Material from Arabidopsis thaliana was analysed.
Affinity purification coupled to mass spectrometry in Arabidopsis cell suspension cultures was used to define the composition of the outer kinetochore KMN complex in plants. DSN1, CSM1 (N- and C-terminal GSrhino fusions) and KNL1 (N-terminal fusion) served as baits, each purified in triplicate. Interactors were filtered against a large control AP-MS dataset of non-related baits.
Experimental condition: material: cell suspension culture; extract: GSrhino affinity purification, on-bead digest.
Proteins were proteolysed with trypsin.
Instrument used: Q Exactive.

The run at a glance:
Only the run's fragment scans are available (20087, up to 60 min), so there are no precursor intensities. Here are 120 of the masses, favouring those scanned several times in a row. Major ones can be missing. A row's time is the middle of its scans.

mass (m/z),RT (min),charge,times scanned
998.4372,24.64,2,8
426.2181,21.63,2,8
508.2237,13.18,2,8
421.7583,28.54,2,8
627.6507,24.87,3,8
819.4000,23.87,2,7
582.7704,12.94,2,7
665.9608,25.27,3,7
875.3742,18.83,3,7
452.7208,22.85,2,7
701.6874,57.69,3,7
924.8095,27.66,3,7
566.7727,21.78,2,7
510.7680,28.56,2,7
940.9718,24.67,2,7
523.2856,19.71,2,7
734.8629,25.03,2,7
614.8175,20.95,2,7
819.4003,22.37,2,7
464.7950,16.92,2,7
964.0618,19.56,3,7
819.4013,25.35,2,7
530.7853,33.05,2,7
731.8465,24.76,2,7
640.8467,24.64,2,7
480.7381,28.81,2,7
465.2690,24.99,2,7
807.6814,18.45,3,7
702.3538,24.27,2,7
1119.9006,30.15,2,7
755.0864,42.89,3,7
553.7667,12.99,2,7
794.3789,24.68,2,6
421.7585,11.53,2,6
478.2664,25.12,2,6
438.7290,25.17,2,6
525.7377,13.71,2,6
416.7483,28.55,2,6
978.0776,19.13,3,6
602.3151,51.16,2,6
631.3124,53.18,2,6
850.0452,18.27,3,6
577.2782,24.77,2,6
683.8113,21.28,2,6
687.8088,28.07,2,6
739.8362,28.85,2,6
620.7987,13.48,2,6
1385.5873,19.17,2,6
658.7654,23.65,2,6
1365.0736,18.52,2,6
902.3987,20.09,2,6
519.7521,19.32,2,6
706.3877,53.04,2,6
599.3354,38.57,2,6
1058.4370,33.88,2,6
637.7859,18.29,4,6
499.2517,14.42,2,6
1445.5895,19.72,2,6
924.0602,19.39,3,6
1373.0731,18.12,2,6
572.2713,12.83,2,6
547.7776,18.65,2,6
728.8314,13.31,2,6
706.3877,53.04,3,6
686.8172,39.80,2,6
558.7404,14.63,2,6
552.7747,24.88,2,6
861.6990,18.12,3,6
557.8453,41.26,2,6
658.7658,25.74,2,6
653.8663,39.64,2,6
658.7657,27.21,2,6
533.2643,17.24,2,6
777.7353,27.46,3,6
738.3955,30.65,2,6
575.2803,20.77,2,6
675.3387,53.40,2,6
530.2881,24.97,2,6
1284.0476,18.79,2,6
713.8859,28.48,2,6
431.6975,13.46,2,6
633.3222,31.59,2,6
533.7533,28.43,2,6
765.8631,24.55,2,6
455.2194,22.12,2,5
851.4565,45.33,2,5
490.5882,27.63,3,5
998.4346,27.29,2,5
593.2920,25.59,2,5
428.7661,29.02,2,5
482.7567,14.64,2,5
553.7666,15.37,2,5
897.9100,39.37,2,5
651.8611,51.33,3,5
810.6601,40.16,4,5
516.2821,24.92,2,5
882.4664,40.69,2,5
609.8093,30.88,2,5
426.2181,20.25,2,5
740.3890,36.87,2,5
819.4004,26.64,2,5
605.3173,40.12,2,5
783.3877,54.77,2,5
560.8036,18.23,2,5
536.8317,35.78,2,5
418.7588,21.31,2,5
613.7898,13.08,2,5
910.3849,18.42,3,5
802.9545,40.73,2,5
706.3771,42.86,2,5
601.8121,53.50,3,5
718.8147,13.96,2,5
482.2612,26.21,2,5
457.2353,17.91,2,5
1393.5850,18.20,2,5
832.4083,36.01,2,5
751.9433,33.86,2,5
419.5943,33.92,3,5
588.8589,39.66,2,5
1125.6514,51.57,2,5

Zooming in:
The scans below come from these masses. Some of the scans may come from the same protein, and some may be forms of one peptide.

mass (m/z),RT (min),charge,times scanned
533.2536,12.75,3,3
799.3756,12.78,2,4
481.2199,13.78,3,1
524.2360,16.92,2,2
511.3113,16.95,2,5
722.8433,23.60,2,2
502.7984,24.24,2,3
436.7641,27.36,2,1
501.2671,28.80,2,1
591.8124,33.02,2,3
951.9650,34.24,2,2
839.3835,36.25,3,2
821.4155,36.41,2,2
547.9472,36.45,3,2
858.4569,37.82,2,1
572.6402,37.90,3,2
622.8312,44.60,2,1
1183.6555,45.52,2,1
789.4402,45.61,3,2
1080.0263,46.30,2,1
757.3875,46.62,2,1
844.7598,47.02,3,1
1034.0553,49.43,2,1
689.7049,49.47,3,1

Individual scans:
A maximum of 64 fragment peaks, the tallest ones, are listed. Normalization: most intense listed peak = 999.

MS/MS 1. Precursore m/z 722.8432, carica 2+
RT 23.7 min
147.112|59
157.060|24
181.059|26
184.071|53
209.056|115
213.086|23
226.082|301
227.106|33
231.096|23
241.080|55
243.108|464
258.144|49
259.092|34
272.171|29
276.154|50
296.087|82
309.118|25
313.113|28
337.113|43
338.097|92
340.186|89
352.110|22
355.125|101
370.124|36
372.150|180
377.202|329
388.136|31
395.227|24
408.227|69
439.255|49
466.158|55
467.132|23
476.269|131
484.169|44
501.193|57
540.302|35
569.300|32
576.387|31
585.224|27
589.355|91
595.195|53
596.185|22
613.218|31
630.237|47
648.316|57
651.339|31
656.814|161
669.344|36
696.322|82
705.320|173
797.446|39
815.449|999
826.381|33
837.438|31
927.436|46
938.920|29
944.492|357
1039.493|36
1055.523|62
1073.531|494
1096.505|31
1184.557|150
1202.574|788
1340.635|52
Peak identities: y1 147.112; internal TE-H2O 213.086; b2-NH3 226.082; internal TE 231.096; internal EE-H2O 241.080; b2 243.108; y2-H2O 258.144; internal EE 259.092; y2 276.154; internal PEL 340.186; b3-NH3 355.125; internal EEE-H2O 370.124; b3 372.150; y3 377.202; internal EEE 388.136; y7++ 408.227; internal PELV 439.255; y4 476.269; b4-NH3 484.169; b4 501.193; internal PELVT 540.302; y5 589.355; b5 630.237; y11-H2O++ 656.814; internal PELVTE 669.344; y7-H2O 797.446; y7 815.449; y8 944.492; y9-H2O 1055.523; y9 1073.531; y10-H2O 1184.557; y10 1202.574
Peptide candidates: {"NQEEEPELVTEK": 0.99}
From: hypothetical protein (AT9943_LOCUS19557, A0A7G2FF39)

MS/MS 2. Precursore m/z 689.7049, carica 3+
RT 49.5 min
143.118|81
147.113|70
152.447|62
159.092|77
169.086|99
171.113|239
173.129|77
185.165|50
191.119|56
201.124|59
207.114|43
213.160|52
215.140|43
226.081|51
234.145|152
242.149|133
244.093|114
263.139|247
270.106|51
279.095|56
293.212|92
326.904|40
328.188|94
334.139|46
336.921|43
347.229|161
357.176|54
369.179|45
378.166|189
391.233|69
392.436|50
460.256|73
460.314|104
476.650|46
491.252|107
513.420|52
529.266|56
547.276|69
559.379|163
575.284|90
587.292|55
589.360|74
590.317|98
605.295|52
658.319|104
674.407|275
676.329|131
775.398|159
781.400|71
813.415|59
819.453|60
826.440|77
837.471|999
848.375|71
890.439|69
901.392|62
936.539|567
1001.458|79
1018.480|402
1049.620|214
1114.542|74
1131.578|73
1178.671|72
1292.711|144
Peak identities: a2 143.118; y1 147.113; b2 171.113; internal TV-CO 173.129; internal LV-CO 185.165; internal TV 201.124; internal LV 213.160; internal NE-H2O 226.081; y2 234.145; b3 242.149; internal NE 244.093; internal VY 263.139; internal YD 279.095; internal DVL 328.188; internal FAD 334.139; y3 347.229; internal NEL 357.176; internal VYD 378.166; b5 460.256; y4 460.314; internal LVYD 491.252; y5 559.379; b6 575.284; b7-H2O 658.319; y6 674.407; b7 676.329; b8 775.398; y7-H2O 819.453; y7 837.471; y8 936.539; b10-NH3 1001.458; b10 1018.480; y9 1049.620; b11-NH3 1114.542; b11 1131.578; y10 1178.671; y11 1292.711
Peptide candidates: {"VAAFADTVNELVYDVLISK": 0.99}
From: Conserved oligomeric Golgi complex subunit 7 (COG7, Q9FGN0)

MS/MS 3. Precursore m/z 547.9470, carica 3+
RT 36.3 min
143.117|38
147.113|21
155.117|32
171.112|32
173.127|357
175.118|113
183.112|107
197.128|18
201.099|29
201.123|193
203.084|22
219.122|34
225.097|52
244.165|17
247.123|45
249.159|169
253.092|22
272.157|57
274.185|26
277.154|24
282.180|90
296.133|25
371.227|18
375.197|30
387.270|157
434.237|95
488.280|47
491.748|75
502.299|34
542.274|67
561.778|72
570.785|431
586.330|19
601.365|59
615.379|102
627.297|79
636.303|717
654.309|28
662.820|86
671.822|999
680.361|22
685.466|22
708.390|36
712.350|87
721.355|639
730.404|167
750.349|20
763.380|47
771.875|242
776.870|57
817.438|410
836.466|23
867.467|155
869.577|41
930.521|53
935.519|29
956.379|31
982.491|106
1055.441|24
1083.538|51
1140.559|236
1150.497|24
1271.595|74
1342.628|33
Peak identities: internal VA-CO 143.117; internal VA 171.112; a2 173.127; y1 175.118; b2-H2O 183.112; b2 201.123; internal AM 203.084; internal DH-CO 225.097; internal DH 253.092; internal TVA 272.157; y2 274.185; b3-H2O 282.180; b4 371.227; y3 387.270; y7++ 434.237; y8++ 491.748; y4 502.299; y9++ 542.274; y10-H2O++ 561.778; y10++ 570.785; y5 615.379; y11-H2O++ 627.297; y11++ 636.303; y12-H2O++ 662.820; y12++ 671.822; y13-H2O++ 712.350; y13++ 721.355; y6 730.404; y14++ 771.875; y7 867.467; y8 982.491; y9 1083.538; y10 1140.559; y11 1271.595; y12 1342.628
Peptide candidates: {"VTVAMGTDHDLDLVR": 0.99}
From: hypothetical protein (AT9943_LOCUS19557, A0A7G2FF39)

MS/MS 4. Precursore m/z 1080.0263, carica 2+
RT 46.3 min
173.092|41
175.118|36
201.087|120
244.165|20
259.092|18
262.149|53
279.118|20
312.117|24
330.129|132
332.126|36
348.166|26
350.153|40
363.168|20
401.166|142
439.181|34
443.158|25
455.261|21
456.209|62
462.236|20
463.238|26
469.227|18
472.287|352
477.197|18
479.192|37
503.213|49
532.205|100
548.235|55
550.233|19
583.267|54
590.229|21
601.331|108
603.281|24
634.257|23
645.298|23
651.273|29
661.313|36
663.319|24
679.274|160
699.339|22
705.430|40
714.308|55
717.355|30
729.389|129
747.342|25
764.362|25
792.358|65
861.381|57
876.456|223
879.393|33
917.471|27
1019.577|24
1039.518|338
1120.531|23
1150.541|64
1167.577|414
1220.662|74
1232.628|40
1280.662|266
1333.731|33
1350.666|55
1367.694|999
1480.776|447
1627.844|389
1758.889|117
Peak identities: a2 173.092; y1 175.118; b2 201.087; internal EE 259.092; y2 262.149; internal MF 279.118; b3-H2O 312.117; b3 330.129; internal EAM 332.126; internal AMF 350.153; b4 401.166; y4-NH3 455.261; internal AMFI 463.238; y4 472.287; internal EAMF 479.192; b5 532.205; y5 601.331; b6 679.274; y6 729.389; a7 764.362; b7 792.358; b8-H2O 861.381; y7 876.456; b8 879.393; y8 1039.518; b10 1120.531; y9-NH3 1150.541; y9 1167.577; y10 1280.662; y11-NH3 1350.666; y11 1367.694; y12 1480.776; y13 1627.844; y14 1758.889
Peptide candidates: {"AEEAMFISLQYFQEPISR": 0.99}
From: hypothetical protein (AT9943_LOCUS19557, A0A7G2FF39)

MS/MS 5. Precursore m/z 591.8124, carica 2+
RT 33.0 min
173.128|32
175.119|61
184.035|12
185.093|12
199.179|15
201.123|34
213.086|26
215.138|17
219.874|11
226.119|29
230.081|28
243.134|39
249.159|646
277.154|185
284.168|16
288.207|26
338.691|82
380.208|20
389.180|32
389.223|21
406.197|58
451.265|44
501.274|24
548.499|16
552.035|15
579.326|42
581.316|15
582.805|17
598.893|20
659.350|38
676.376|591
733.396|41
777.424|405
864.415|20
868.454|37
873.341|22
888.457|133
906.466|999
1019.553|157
Peak identities: y1 175.119; internal LE-CO 215.138; internal PQ 226.119; internal LE 243.134; a2 249.159; b2 277.154; y5++ 338.691; y6-H2O++ 380.208; internal PQY 389.180; b3 406.197; y3 451.265; y8-H2O++ 501.274; y4 579.326; precursor-H2O++ 582.805; y5-NH3 659.350; y5 676.376; y6 777.424; y7-H2O 888.457; y7 906.466; y8 1019.553
Peptide candidates: {"YLETPQYLR": 0.99}
From: hypothetical protein (AT9943_LOCUS19557, A0A7G2FF39)

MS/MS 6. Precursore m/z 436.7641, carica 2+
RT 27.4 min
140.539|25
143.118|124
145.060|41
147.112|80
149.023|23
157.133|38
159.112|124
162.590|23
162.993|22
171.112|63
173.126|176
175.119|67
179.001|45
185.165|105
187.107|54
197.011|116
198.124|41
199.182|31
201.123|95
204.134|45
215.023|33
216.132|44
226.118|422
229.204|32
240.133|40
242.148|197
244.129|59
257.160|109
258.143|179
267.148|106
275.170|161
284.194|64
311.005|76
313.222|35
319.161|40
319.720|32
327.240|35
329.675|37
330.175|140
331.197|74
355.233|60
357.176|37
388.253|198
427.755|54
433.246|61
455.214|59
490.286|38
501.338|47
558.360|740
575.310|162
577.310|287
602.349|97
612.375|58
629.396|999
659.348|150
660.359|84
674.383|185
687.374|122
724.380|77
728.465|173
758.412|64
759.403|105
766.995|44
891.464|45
Peak identities: internal VA-CO 143.118; b2 145.060; y1 147.112; internal SV-CO 159.112; internal VA 171.112; internal SV 187.107; a3 216.132; b3-H2O 226.118; internal LQ 242.148; b3 244.129; y2-H2O 257.160; y2-NH3 258.143; y2 275.170; internal GIL 284.194; internal ILQ 355.233; y3 388.253; precursor-H2O++ 427.755; y4 501.338; y5 558.360; y6-NH3 612.375; y6 629.396; y7 728.465
Peptide candidates: {"GSVAGILQK": 0.99}
From: Conserved oligomeric Golgi complex subunit 7 (COG7, Q9FGN0)

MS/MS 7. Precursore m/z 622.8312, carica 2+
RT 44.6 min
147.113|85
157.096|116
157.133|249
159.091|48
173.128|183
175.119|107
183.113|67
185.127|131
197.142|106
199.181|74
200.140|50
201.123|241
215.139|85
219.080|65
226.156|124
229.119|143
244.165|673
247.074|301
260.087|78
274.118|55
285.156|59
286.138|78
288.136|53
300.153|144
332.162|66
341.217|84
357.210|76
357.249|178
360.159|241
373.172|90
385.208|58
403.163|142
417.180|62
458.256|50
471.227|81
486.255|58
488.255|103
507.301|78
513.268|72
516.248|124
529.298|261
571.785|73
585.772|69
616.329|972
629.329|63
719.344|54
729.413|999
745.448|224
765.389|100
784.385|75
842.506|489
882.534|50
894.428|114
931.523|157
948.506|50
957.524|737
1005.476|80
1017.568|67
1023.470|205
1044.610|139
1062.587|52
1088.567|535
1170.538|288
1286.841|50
Peak identities: y1 147.113; b2 157.096; internal LS-CO 173.128; internal LS-H2O 183.113; internal LS 201.123; internal MD-CO 219.080; y2-H2O 226.156; internal DL 229.119; y2 244.165; internal MD 247.074; internal SGD 260.087; internal GDL 286.138; b3 288.136; y6-NH3++ 300.153; y3 357.249; internal MDL 360.159; internal LSGD 373.172; b4 403.163; a5 488.255; b5 516.248; y5 529.298; y6 616.329; b6 629.329; y7 729.413; y8 842.506; y9 957.524; y10 1088.567
Peptide candidates: {"GVMDLLSGDLPK": 0.99}
From: Conserved oligomeric Golgi complex subunit 7 (COG7, Q9FGN0)

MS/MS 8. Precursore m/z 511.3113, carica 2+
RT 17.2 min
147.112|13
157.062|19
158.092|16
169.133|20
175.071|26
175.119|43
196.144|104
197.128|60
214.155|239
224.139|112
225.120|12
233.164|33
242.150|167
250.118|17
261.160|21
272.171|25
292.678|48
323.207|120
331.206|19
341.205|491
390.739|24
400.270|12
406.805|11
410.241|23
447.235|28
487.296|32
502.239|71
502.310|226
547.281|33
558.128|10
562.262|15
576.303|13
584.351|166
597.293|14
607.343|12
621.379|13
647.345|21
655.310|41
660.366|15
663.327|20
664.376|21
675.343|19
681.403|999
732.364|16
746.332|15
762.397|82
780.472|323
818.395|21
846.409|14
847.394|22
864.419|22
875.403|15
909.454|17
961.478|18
Peak identities: y1-NH3 158.092; internal VP-CO 169.133; y1 175.119; internal VP 197.128; a2 214.155; b2-H2O 224.139; b2-NH3 225.120; b2 242.150; y2 272.171; y5++ 292.678; b3-H2O 323.207; y6++ 341.205; y7++ 390.739; y3 400.270; internal PPSK 410.241; y4 487.296; precursor-H2O++ 502.310; y5 584.351; y6-NH3 664.376; y6 681.403; y7 780.472
Peptide candidates: {"QIVPPSKPR": 0.99}
From: hypothetical protein (AT9943_LOCUS19557, A0A7G2FF39)

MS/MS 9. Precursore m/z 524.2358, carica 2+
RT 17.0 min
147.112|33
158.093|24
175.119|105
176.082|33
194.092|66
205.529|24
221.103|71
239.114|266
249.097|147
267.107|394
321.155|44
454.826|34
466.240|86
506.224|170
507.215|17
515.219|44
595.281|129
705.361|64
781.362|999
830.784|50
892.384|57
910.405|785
Peak identities: y1-NH3 158.093; y1 175.119; a2 239.114; b2-H2O 249.097; b2 267.107; y2-NH3 321.155; y3 466.240; y4 595.281; y5 781.362; y6 910.405
Peptide candidates: {"HEWEQYR": 0.99}
From: hypothetical protein (AT9943_LOCUS19557, A0A7G2FF39)

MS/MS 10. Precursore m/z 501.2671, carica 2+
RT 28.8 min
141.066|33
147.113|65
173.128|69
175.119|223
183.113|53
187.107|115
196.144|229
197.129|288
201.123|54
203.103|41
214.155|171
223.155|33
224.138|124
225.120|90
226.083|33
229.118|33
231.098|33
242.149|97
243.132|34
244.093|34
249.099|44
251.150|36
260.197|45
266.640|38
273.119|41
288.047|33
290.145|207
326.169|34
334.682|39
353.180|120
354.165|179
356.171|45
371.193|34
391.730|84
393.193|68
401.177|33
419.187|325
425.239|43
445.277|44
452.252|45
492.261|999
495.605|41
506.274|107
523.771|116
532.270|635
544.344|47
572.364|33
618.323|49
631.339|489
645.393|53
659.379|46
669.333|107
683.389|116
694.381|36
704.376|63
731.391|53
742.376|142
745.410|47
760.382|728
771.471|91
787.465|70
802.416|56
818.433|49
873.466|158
Peak identities: y1 175.119; internal EV-CO 201.123; a2 214.155; b2-H2O 224.138; b2-NH3 225.120; internal EV 229.118; b2 242.149; internal LE 243.132; y4++ 266.640; y2-NH3 273.119; y2 290.145; b3-H2O 353.180; b3-NH3 354.165; b3 371.193; y3-H2O 401.177; y3 419.187; b4-H2O 452.252; precursor-H2O++ 492.261; y4 532.270; y5 631.339; b6-H2O 694.381; y6-H2O 742.376; y6 760.382; y7 873.466
Peptide candidates: {"QLEVLEDR": 0.99}
From: Conserved oligomeric Golgi complex subunit 7 (COG7, Q9FGN0)

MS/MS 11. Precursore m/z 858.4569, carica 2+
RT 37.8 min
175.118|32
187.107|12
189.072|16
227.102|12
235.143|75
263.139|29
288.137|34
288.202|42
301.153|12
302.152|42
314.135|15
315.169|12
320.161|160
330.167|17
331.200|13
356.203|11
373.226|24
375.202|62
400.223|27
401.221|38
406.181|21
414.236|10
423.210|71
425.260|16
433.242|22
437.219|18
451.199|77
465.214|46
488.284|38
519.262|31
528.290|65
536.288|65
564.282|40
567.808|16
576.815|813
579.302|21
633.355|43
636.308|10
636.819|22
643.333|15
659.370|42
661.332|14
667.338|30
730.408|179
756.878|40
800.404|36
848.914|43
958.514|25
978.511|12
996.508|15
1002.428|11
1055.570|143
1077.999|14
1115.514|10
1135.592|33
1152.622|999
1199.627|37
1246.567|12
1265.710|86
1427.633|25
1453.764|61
Peak identities: y1 175.118; a2 235.143; b2 263.139; internal VGM 288.137; y2 288.202; b3-H2O 302.152; b3 320.161; internal VGML 401.221; y3 425.260; b4 451.199; y9++ 528.290; a5 536.288; b5 564.282; y10-H2O++ 567.808; y10++ 576.815; y11++ 633.355; y5 659.370; b6 661.332; y6 730.408; y8 958.514; y9 1055.570; y10-NH3 1135.592; y10 1152.622; y11 1265.710; y13 1453.764
Peptide candidates: {"YVGMLPPLDAPHHLR": 0.99}
From: hypothetical protein (AT9943_LOCUS19557, A0A7G2FF39)

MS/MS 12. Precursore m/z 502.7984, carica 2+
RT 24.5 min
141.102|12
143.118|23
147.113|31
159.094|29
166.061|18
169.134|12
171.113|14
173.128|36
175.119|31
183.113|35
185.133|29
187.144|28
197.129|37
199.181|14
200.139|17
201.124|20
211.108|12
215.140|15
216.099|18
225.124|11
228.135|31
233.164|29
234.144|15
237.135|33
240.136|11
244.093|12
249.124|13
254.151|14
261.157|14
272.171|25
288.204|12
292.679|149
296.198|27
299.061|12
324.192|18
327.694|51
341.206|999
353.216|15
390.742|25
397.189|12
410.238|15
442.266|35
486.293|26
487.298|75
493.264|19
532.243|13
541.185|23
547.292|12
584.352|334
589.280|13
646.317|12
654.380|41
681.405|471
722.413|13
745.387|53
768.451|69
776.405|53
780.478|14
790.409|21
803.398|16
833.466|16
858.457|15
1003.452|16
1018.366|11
Compared with scan 8, this peptide measures about 17.03 Da lighter. Recurring here: that scan's y2, y4, y5, y5++, y6, y6++, y7 and y7++. Moved by the same mass: scan 8's b2 to 225.124.
Peak identities: y1 175.119; a2 197.129; b2 225.124; y2 272.171; y5++ 292.679; a3 296.198; b3 324.192; y6++ 341.206; y7++ 390.742; internal PPSK 410.238; y4 487.298; y5 584.352; y6 681.405; y7 780.478
Peptide candidates: {"(-17.03)-QIVPPSKPR": 0.99}
From: hypothetical protein (AT9943_LOCUS19557, A0A7G2FF39)

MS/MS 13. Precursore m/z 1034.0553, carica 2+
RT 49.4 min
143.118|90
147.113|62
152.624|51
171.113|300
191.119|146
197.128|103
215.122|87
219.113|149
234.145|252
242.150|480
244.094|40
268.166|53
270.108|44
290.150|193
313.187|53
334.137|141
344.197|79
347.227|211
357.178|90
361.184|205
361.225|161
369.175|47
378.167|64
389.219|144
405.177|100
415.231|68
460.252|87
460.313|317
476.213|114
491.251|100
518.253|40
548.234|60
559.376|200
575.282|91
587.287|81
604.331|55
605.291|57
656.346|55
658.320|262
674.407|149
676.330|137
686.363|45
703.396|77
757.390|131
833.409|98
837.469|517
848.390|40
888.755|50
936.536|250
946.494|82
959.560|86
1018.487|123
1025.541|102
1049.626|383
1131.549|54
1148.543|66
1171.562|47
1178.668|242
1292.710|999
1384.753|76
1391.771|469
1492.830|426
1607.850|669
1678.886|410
Same neutral mass as scan 2, in a different charge state and at about the same time. The peaks in common include scan 2's y4, y5, y6, y7, y8, y9, y10 and y11.
Peak identities: a2 143.118; y1 147.113; b2 171.113; internal AF-CO 191.119; internal AF 219.113; y2 234.145; b3 242.150; internal NE 244.094; internal AAF 290.150; internal FAD 334.137; y3 347.227; internal NEL 357.178; internal AAFA 361.184; a4 361.225; internal VYD 378.167; b4 389.219; internal AFAD 405.177; b5 460.252; y4 460.313; internal LVYD 491.251; y5 559.376; b6 575.282; b7-H2O 658.320; y6 674.407; b7 676.330; b8-H2O 757.390; y7 837.469; y8 936.536; b10 1018.487; precursor-NH3++ 1025.541; y9 1049.626; y10 1178.668; y11 1292.710; y12 1391.771; y13 1492.830; y14 1607.850; y15 1678.886
Peptide candidates: {"VAAFADTVNELVYDVLISK": 0.99}
From: Conserved oligomeric Golgi complex subunit 7 (COG7, Q9FGN0)

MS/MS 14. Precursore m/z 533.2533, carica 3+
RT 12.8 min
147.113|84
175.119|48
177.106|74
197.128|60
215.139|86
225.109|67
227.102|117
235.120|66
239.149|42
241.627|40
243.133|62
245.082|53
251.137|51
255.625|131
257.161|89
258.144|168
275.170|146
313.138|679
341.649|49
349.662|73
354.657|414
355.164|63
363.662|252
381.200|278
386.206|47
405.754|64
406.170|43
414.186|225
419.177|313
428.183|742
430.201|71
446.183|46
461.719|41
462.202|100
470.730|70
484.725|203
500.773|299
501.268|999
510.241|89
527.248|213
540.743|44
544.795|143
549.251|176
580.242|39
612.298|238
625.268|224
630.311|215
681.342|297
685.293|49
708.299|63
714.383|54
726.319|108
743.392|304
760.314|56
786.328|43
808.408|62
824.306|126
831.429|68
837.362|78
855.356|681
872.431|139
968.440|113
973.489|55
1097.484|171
Peak identities: y1 147.113; internal EI-CO 215.139; internal EP 227.102; internal EI 243.133; y4++ 251.137; b4++ 255.625; y2-H2O 257.161; y2-NH3 258.144; y2 275.170; b5++ 313.138; b6-H2O++ 354.657; internal PEQ 355.164; b6++ 363.662; b3 381.200; y3-H2O 386.206; b7-H2O++ 419.177; b7++ 428.183; b8++ 484.725; y4 501.268; b4 510.241; precursor-H2O+++ 527.248; b9++ 549.251; y5-H2O 612.298; b5 625.268; y5 630.311; b6-H2O 708.299; b6 726.319; y6 743.392; b7 855.356; y7 872.431; b8 968.440; y8 973.489; b9 1097.484
Peptide candidates: {"RSHEDTEIEPEQK": 0.99}
From: hypothetical protein (AT9943_LOCUS19557, A0A7G2FF39)

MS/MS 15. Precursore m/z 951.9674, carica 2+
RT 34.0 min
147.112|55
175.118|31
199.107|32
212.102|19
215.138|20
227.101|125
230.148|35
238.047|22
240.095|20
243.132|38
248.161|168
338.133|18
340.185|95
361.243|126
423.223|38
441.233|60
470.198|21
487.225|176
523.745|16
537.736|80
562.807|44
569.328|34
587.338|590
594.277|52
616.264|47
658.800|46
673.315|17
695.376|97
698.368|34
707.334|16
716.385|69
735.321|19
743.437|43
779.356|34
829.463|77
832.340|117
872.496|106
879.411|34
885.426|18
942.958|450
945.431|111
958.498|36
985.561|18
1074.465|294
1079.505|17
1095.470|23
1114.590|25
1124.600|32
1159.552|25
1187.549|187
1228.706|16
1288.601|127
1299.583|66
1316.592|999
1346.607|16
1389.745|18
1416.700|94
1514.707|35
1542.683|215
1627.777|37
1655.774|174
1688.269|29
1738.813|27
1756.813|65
Peak identities: y1 147.112; internal EP-CO 199.107; internal LT 215.138; internal EP 227.101; y2-H2O 230.148; internal EL 243.132; y2 248.161; internal LEP 340.185; y3 361.243; internal PELT 441.233; b4-NH3 470.198; b4 487.225; b9++ 537.736; y5-H2O 569.328; y5 587.338; b10++ 594.277; b5 616.264; b11++ 658.800; y6-H2O 698.368; y6 716.385; y7 829.463; b7 832.340; precursor-H2O++ 942.958; b8 945.431; y8 958.498; b9 1074.465; a10 1159.552; b10 1187.549; a11 1288.601; b11 1316.592; y12 1416.700; y13-NH3 1514.707; b13 1542.683; a14 1627.777; b14 1655.774; b15-H2O 1738.813; b15 1756.813
Peptide candidates: {"RSQDESELELEPELTK": 0.99}
From: hypothetical protein (AT9943_LOCUS19557, A0A7G2FF39)

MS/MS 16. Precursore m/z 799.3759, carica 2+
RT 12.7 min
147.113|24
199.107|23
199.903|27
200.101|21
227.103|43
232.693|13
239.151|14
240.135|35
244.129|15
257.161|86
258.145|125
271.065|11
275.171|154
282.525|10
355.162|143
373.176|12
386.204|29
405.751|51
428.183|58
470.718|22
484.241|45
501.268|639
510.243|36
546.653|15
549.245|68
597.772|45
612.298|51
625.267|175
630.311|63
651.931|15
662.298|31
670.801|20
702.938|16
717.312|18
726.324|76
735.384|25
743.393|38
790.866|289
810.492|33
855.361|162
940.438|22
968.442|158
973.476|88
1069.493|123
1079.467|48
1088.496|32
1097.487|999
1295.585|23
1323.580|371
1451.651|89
The same neutral mass as scan 14, in a different charge state and at about the same time. Recurring here: that scan's b9, b9++, y1, y2, y4, y5, y6 and y8.
Peak identities: y1 147.113; internal EP-CO 199.107; internal EP 227.103; y2-H2O 257.161; y2-NH3 258.145; y2 275.171; internal PEQ 355.162; y3-H2O 386.204; b7++ 428.183; y4-NH3 484.241; y4 501.268; b4 510.243; b9++ 549.245; b10++ 597.772; y5-H2O 612.298; b5 625.267; y5 630.311; b11++ 662.298; b12-H2O++ 717.312; b6 726.324; y6 743.393; precursor-NH3++ 790.866; b7 855.361; b8 968.442; y8 973.476; a9 1069.493; b9-H2O 1079.467; b9 1097.487; a11 1295.585; b11 1323.580; b12 1451.651
Peptide candidates: {"RSHEDTEIEPEQK": 0.99}
From: hypothetical protein (AT9943_LOCUS19557, A0A7G2FF39)

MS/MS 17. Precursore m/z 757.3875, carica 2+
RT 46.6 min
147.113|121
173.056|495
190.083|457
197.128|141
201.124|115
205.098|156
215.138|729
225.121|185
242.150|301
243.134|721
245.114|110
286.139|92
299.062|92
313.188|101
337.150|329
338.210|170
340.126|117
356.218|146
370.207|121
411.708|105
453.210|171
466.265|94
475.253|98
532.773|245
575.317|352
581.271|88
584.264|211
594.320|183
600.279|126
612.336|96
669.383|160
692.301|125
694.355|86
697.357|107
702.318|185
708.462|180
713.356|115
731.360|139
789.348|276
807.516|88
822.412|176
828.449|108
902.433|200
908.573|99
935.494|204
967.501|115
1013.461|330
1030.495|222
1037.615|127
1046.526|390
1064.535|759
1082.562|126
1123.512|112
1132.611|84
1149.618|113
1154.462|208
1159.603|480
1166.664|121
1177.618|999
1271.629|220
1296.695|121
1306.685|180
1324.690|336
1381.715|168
Peak identities: y2-NH3 173.056; y2 190.083; internal LS 201.124; internal FG 205.098; a2 215.138; b2-H2O 225.121; internal LQ 242.150; b2 243.134; y3 337.150; b3-H2O 338.210; internal SHD 340.126; b3 356.218; internal LQQ 370.207; internal LSHD 453.210; b4-H2O 466.265; b8++ 475.253; b9++ 532.773; b5-H2O 594.320; b5 612.336; y6 702.318; y7 789.348; y8 902.433; y9-NH3 1013.461; y9 1030.495; b9-H2O 1046.526; b9 1064.535; a10 1149.618; b10-H2O 1159.603; b10 1177.618; y11 1271.629; a11 1296.695; b11-H2O 1306.685; b11 1324.690; b12 1381.715
Peptide candidates: {"ELLQQLSHDLFGN": 0.99}
From: No apical meristem-associated C-terminal domain-containing protein (C24_LOCUS7555, A0A5S9WXN7)

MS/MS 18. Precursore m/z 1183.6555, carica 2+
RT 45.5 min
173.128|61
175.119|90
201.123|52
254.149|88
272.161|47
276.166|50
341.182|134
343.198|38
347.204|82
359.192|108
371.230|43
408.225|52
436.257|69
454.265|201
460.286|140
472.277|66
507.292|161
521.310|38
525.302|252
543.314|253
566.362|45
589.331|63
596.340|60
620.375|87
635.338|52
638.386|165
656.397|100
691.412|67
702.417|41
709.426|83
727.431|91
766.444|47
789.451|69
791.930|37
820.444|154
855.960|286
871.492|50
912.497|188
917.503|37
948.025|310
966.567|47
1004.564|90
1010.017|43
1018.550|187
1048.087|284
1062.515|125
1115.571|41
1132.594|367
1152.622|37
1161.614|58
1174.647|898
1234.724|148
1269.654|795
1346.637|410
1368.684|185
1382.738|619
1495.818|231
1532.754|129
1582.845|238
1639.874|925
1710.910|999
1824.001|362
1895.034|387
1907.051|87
Peak identities: internal TV-CO 173.128; y1 175.119; internal TV 201.123; b3-H2O 254.149; b3 272.161; y2 276.166; b4-H2O 341.182; y3 347.204; b4 359.192; internal VSIA 371.230; b5-H2O 454.265; y4 460.286; b5 472.277; b6-H2O 525.302; b6 543.314; y5 589.331; y11++ 635.338; b7-H2O 638.386; b7 656.397; y6 702.417; b8-H2O 709.426; b8 727.431; b9-H2O 766.444; y7 789.451; y14++ 791.930; y15++ 820.444; y16++ 855.960; b10 871.492; y17++ 912.497; y8 917.503; y18++ 948.025; b11-H2O 966.567; y19++ 1004.564; y9 1018.550; y20++ 1048.087; y10-NH3 1115.571; y10 1132.594; precursor-H2O++ 1174.647; b13 1234.724; y11 1269.654; y12 1382.738; y13 1495.818; y14 1582.845; y15 1639.874; y16 1710.910; y17 1824.001; y18 1895.034
Peptide candidates: {"ATVSIAIAGSIIHNTQSLELATR": 0.99}
From: hypothetical protein (AT9943_LOCUS19557, A0A7G2FF39)

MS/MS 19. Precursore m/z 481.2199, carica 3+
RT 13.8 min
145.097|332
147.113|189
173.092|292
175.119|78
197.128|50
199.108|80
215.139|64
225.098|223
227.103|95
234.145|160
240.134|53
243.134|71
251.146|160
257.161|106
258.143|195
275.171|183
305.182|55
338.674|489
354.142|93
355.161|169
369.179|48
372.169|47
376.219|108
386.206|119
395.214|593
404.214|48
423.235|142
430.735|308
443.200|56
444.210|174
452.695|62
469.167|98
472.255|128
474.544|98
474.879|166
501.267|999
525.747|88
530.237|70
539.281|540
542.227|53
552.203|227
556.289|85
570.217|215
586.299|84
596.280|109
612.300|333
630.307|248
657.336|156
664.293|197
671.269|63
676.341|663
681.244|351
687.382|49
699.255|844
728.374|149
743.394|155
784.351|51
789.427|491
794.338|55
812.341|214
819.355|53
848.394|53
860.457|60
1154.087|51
Against scan 16, the neutral mass is about 156.10 Da lighter. The peaks in common include that scan's y1, y2, y4, y5 and y6. Moved by the same mass: that scan's b4 to 354.142 (b3 here), b5 to 469.167 (b4 here), b6 to 570.217 (b5 here), b7 to 699.255 (b6 here), b8 to 812.341 (b7 here).
Peak identities: y1 147.113; b2 225.098; y2-H2O 257.161; y2-NH3 258.143; y2 275.171; b3 354.142; internal PEQ 355.161; y3-H2O 386.206; y3 404.214; b4 469.167; y4 501.267; b5-H2O 552.203; b5 570.217; y5-H2O 612.300; y5 630.307; b6-H2O 681.244; b6 699.255; y6 743.394; a7 784.351; b7-H2O 794.338; b7 812.341
Peptide candidates: {"SHEDTEIEPEQK": 0.99}
From: hypothetical protein (AT9943_LOCUS19557, A0A7G2FF39)
Further peaks fit a co-eluting peptide: TALHYAASK/2 at m/z 481.26, with b2 173.092; y2 234.145; y3 305.182; y4 376.219; b4 423.235; y5 539.281; b5 586.299; b6 657.336; y6 676.341; b7 728.374; y7 789.427; y8 860.457

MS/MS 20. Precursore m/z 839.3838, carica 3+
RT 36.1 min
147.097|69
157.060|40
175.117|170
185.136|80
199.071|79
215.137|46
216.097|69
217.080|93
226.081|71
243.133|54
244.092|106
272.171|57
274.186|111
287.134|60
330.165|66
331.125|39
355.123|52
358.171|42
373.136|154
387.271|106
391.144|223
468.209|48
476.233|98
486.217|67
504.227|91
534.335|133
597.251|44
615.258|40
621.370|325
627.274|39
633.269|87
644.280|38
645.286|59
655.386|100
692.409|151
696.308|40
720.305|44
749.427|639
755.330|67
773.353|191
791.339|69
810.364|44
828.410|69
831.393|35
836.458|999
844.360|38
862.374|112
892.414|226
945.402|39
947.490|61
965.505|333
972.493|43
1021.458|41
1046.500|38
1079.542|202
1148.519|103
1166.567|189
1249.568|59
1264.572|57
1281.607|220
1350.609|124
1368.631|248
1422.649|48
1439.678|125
Peak identities: b2-H2O 157.060; y1 175.117; internal SE-H2O 199.071; internal EI-CO 215.137; internal TN 216.097; internal SE 217.080; internal EI 243.133; b3-H2O 244.092; y2 274.186; internal ATN 287.134; internal SEI 330.165; internal SNE 331.125; internal AATN 358.171; b4-H2O 373.136; y3 387.271; b4 391.144; a5 476.233; b5-H2O 486.217; b5 504.227; y4 534.335; b6-H2O 615.258; y5 621.370; b6 633.269; y6 692.409; b7 720.305; y7 749.427; b8 791.339; y24+++ 810.364; y8 836.458; b9-H2O 844.360; b9 862.374; b10-H2O 945.402; y9-H2O 947.490; y9 965.505; y10 1079.542; y11 1166.567; y12-NH3 1264.572; y12 1281.607; y13-H2O 1350.609; y13 1368.631; y14-NH3 1422.649; y14 1439.678
Peptide candidates: {"SSSEIESAATNASDSNESGASFLVR": 0.99}
From: hypothetical protein (AT9943_LOCUS19557, A0A7G2FF39)

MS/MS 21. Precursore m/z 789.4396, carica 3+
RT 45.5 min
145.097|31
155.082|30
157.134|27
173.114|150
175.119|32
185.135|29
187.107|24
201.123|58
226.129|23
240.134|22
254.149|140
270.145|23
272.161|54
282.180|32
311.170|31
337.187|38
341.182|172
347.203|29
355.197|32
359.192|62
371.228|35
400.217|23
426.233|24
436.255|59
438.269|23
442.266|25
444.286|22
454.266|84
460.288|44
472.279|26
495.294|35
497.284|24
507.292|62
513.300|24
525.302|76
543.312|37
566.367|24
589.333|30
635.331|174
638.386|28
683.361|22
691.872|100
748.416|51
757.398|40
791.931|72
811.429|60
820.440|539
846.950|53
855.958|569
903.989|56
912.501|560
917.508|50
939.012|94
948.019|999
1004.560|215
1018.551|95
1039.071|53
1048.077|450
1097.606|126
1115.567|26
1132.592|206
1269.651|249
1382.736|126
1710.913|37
Same neutral mass as scan 18, at another charge and at about the same time. The peaks in common include that scan's y14++, y15++, y16, y16++, y17++, y18++, y19++ and y20++.
Peak identities: a2 145.097; b2-H2O 155.082; y1 175.119; internal VS 187.107; internal TV 201.123; b3-H2O 254.149; b3 272.161; b4-H2O 341.182; y3 347.203; b4 359.192; internal VSIA 371.228; b5-H2O 454.266; y4 460.288; b5 472.279; b6-H2O 525.302; b6 543.312; y5 589.333; y11++ 635.331; b7-H2O 638.386; y12-NH3++ 683.361; y12++ 691.872; y13++ 748.416; y14++ 791.931; y15-H2O++ 811.429; y15++ 820.440; y16-H2O++ 846.950; y16++ 855.958; y17-NH3++ 903.989; y17++ 912.501; y8 917.508; y18-H2O++ 939.012; y18++ 948.019; y19++ 1004.560; y9 1018.551; y20-H2O++ 1039.071; y20++ 1048.077; y21++ 1097.606; y10-NH3 1115.567; y10 1132.592; y11 1269.651; y12 1382.736; y16 1710.913
Peptide candidates: {"ATVSIAIAGSIIHNTQSLELATR": 0.99}
From: hypothetical protein (AT9943_LOCUS19557, A0A7G2FF39)

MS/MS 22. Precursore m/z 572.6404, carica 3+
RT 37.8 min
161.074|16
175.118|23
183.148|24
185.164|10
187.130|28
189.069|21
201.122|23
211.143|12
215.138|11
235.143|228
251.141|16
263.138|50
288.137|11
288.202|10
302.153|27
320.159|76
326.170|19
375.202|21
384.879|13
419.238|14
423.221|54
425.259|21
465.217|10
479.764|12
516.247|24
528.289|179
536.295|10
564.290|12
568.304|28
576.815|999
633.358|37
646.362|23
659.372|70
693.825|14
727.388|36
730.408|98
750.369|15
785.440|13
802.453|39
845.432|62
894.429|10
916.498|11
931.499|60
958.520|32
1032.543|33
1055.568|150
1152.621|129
Same neutral mass as scan 11, at another charge and at about the same time. Recurring here: scan 11's y5, y6, y8, y9, y9++, y10, y10++ and y11++.
Peak identities: internal GM-CO 161.074; y1 175.118; internal LP-CO 183.148; internal GM 189.069; internal LP 211.143; a2 235.143; b2 263.138; internal VGM 288.137; y2 288.202; b3-H2O 302.153; b3 320.159; internal PLD 326.170; y7++ 423.221; y3 425.259; y8++ 479.764; y9++ 528.289; y10-NH3++ 568.304; y10++ 576.815; y11++ 633.358; y5 659.372; y13++ 727.388; y6 730.408; y7 845.432; y8 958.520; y9 1055.568; y10 1152.621
Peptide candidates: {"YVGMLPPLDAPHHLR": 0.99}
From: hypothetical protein (AT9943_LOCUS19557, A0A7G2FF39)

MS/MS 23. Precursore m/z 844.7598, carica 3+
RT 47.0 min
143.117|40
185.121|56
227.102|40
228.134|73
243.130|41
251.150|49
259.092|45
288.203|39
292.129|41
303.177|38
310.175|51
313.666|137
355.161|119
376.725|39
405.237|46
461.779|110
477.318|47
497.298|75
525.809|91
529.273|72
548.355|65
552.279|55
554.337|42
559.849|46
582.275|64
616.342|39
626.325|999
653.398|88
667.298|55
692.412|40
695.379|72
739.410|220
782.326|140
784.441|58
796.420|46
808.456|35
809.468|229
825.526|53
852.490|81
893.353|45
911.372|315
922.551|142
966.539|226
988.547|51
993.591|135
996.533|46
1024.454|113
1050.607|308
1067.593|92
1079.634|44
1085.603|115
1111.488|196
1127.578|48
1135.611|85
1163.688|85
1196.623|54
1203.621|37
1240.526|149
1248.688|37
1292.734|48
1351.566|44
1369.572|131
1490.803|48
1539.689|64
Peak identities: internal GGL 228.134; b2 251.150; internal EE 259.092; internal QY 292.129; y2 310.175; b7++ 376.725; b8++ 405.237; b9++ 461.779; b4 477.318; b10++ 497.298; b11++ 525.809; b5 548.355; y4 552.279; y5 667.298; y6 782.326; b8 809.468; y7-H2O 893.353; y7 911.372; b9 922.551; b10 993.591; y8 1024.454; b11 1050.607; y9 1111.488; b12 1163.688; y10 1240.526; b13 1292.734; y11-H2O 1351.566; y11 1369.572; b15-H2O 1490.803; y13 1539.689
Peptide candidates: {"HLLIAFGGLAGLEESIEDDNQYK": 0.99}
From: hypothetical protein (AT9943_LOCUS19557, A0A7G2FF39)

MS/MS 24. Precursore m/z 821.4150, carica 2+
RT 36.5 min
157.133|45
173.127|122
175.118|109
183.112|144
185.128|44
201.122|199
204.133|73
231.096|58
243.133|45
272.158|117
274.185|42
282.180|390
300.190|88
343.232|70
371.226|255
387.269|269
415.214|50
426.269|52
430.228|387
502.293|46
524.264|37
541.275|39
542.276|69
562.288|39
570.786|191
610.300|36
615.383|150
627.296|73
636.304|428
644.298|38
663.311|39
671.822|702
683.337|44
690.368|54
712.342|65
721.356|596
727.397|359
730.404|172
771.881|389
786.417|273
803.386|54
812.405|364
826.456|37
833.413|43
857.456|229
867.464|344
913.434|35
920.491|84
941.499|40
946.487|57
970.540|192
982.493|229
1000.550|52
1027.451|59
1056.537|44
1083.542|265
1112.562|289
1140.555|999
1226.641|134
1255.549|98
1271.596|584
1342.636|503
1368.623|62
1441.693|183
Same neutral mass as scan 3, in a different charge state and at about the same time. The peaks in common include scan 3's y9++, y10++, y11, y11++, y12, y12++, y13++ and y14++.
Peak identities: a2 173.127; y1 175.118; b2-H2O 183.112; b2 201.122; internal TVA 272.158; y2 274.185; b3-H2O 282.180; b3 300.190; a4 343.232; b4 371.226; y3 387.269; y4 502.293; b6-H2O 541.275; y9++ 542.276; y10++ 570.786; y5 615.383; y11-H2O++ 627.296; y11++ 636.304; y12-NH3++ 663.311; y12++ 671.822; y13-H2O++ 712.342; y13++ 721.356; y6 730.404; y14++ 771.881; precursor-H2O++ 812.405; y7 867.464; y8 982.493; b10 1027.451; y9 1083.542; b11 1140.555; b12 1255.549; y11 1271.596; y12 1342.636; b13 1368.623; y13 1441.693
Peptide candidates: {"VTVAMGTDHDLDLVR": 0.99}
From: hypothetical protein (AT9943_LOCUS19557, A0A7G2FF39)

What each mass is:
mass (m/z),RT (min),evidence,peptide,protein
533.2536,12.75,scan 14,RSHEDTEIEPEQK,hypothetical protein (A0A7G2FF39)
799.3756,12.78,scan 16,RSHEDTEIEPEQK,hypothetical protein (A0A7G2FF39)
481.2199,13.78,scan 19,SHEDTEIEPEQK,hypothetical protein (A0A7G2FF39)
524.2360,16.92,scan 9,HEWEQYR,hypothetical protein (A0A7G2FF39)
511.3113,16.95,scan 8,QIVPPSKPR,hypothetical protein (A0A7G2FF39)
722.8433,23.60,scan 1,NQEEEPELVTEK,hypothetical protein (A0A7G2FF39)
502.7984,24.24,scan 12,(-17.03)-QIVPPSKPR,hypothetical protein (A0A7G2FF39)
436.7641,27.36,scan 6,GSVAGILQK,COG7
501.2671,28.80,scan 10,QLEVLEDR,COG7
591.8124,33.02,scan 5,YLETPQYLR,hypothetical protein (A0A7G2FF39)
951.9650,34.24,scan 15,RSQDESELELEPELTK,hypothetical protein (A0A7G2FF39)
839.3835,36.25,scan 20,SSSEIESAATNASDSNESGASFLVR,hypothetical protein (A0A7G2FF39)
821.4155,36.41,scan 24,VTVAMGTDHDLDLVR,hypothetical protein (A0A7G2FF39)
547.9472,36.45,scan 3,VTVAMGTDHDLDLVR,hypothetical protein (A0A7G2FF39)
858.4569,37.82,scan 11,YVGMLPPLDAPHHLR,hypothetical protein (A0A7G2FF39)
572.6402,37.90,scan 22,YVGMLPPLDAPHHLR,hypothetical protein (A0A7G2FF39)
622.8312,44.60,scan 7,GVMDLLSGDLPK,COG7
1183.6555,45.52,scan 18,ATVSIAIAGSIIHNTQSLELATR,hypothetical protein (A0A7G2FF39)
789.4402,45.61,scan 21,ATVSIAIAGSIIHNTQSLELATR,hypothetical protein (A0A7G2FF39)
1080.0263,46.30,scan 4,AEEAMFISLQYFQEPISR,hypothetical protein (A0A7G2FF39)
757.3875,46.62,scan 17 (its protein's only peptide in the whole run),ELLQQLSHDLFGN,No apical meristem-associated C-terminal domain-containing protein (A0A5S9WXN7) (rests on one peptide)
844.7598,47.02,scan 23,HLLIAFGGLAGLEESIEDDNQYK,hypothetical protein (A0A7G2FF39)
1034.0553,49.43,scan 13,VAAFADTVNELVYDVLISK,COG7
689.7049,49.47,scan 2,VAAFADTVNELVYDVLISK,COG7

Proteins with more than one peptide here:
- Scans 1, 3, 4, 5, 8, 9, 11, 12, 14, 15, 16, 18, 19, 20, 21, 22, 23 and 24: 13 peptides of hypothetical protein (AT9943_LOCUS19557, A0A7G2FF39). These scans cover residues 7-22, 39-51, 71-82, 98-120, 176-200, 204-212, 224-238, 240-246, 283-306, 361-383 and 408-425 of its 430 residues.
- Scans 2, 6, 7, 10 and 13: 4 peptides of Conserved oligomeric Golgi complex subunit 7 (COG7, Q9FGN0). These scans cover residues 84-92, 175-182, 342-353 and 648-666 of its 836 residues.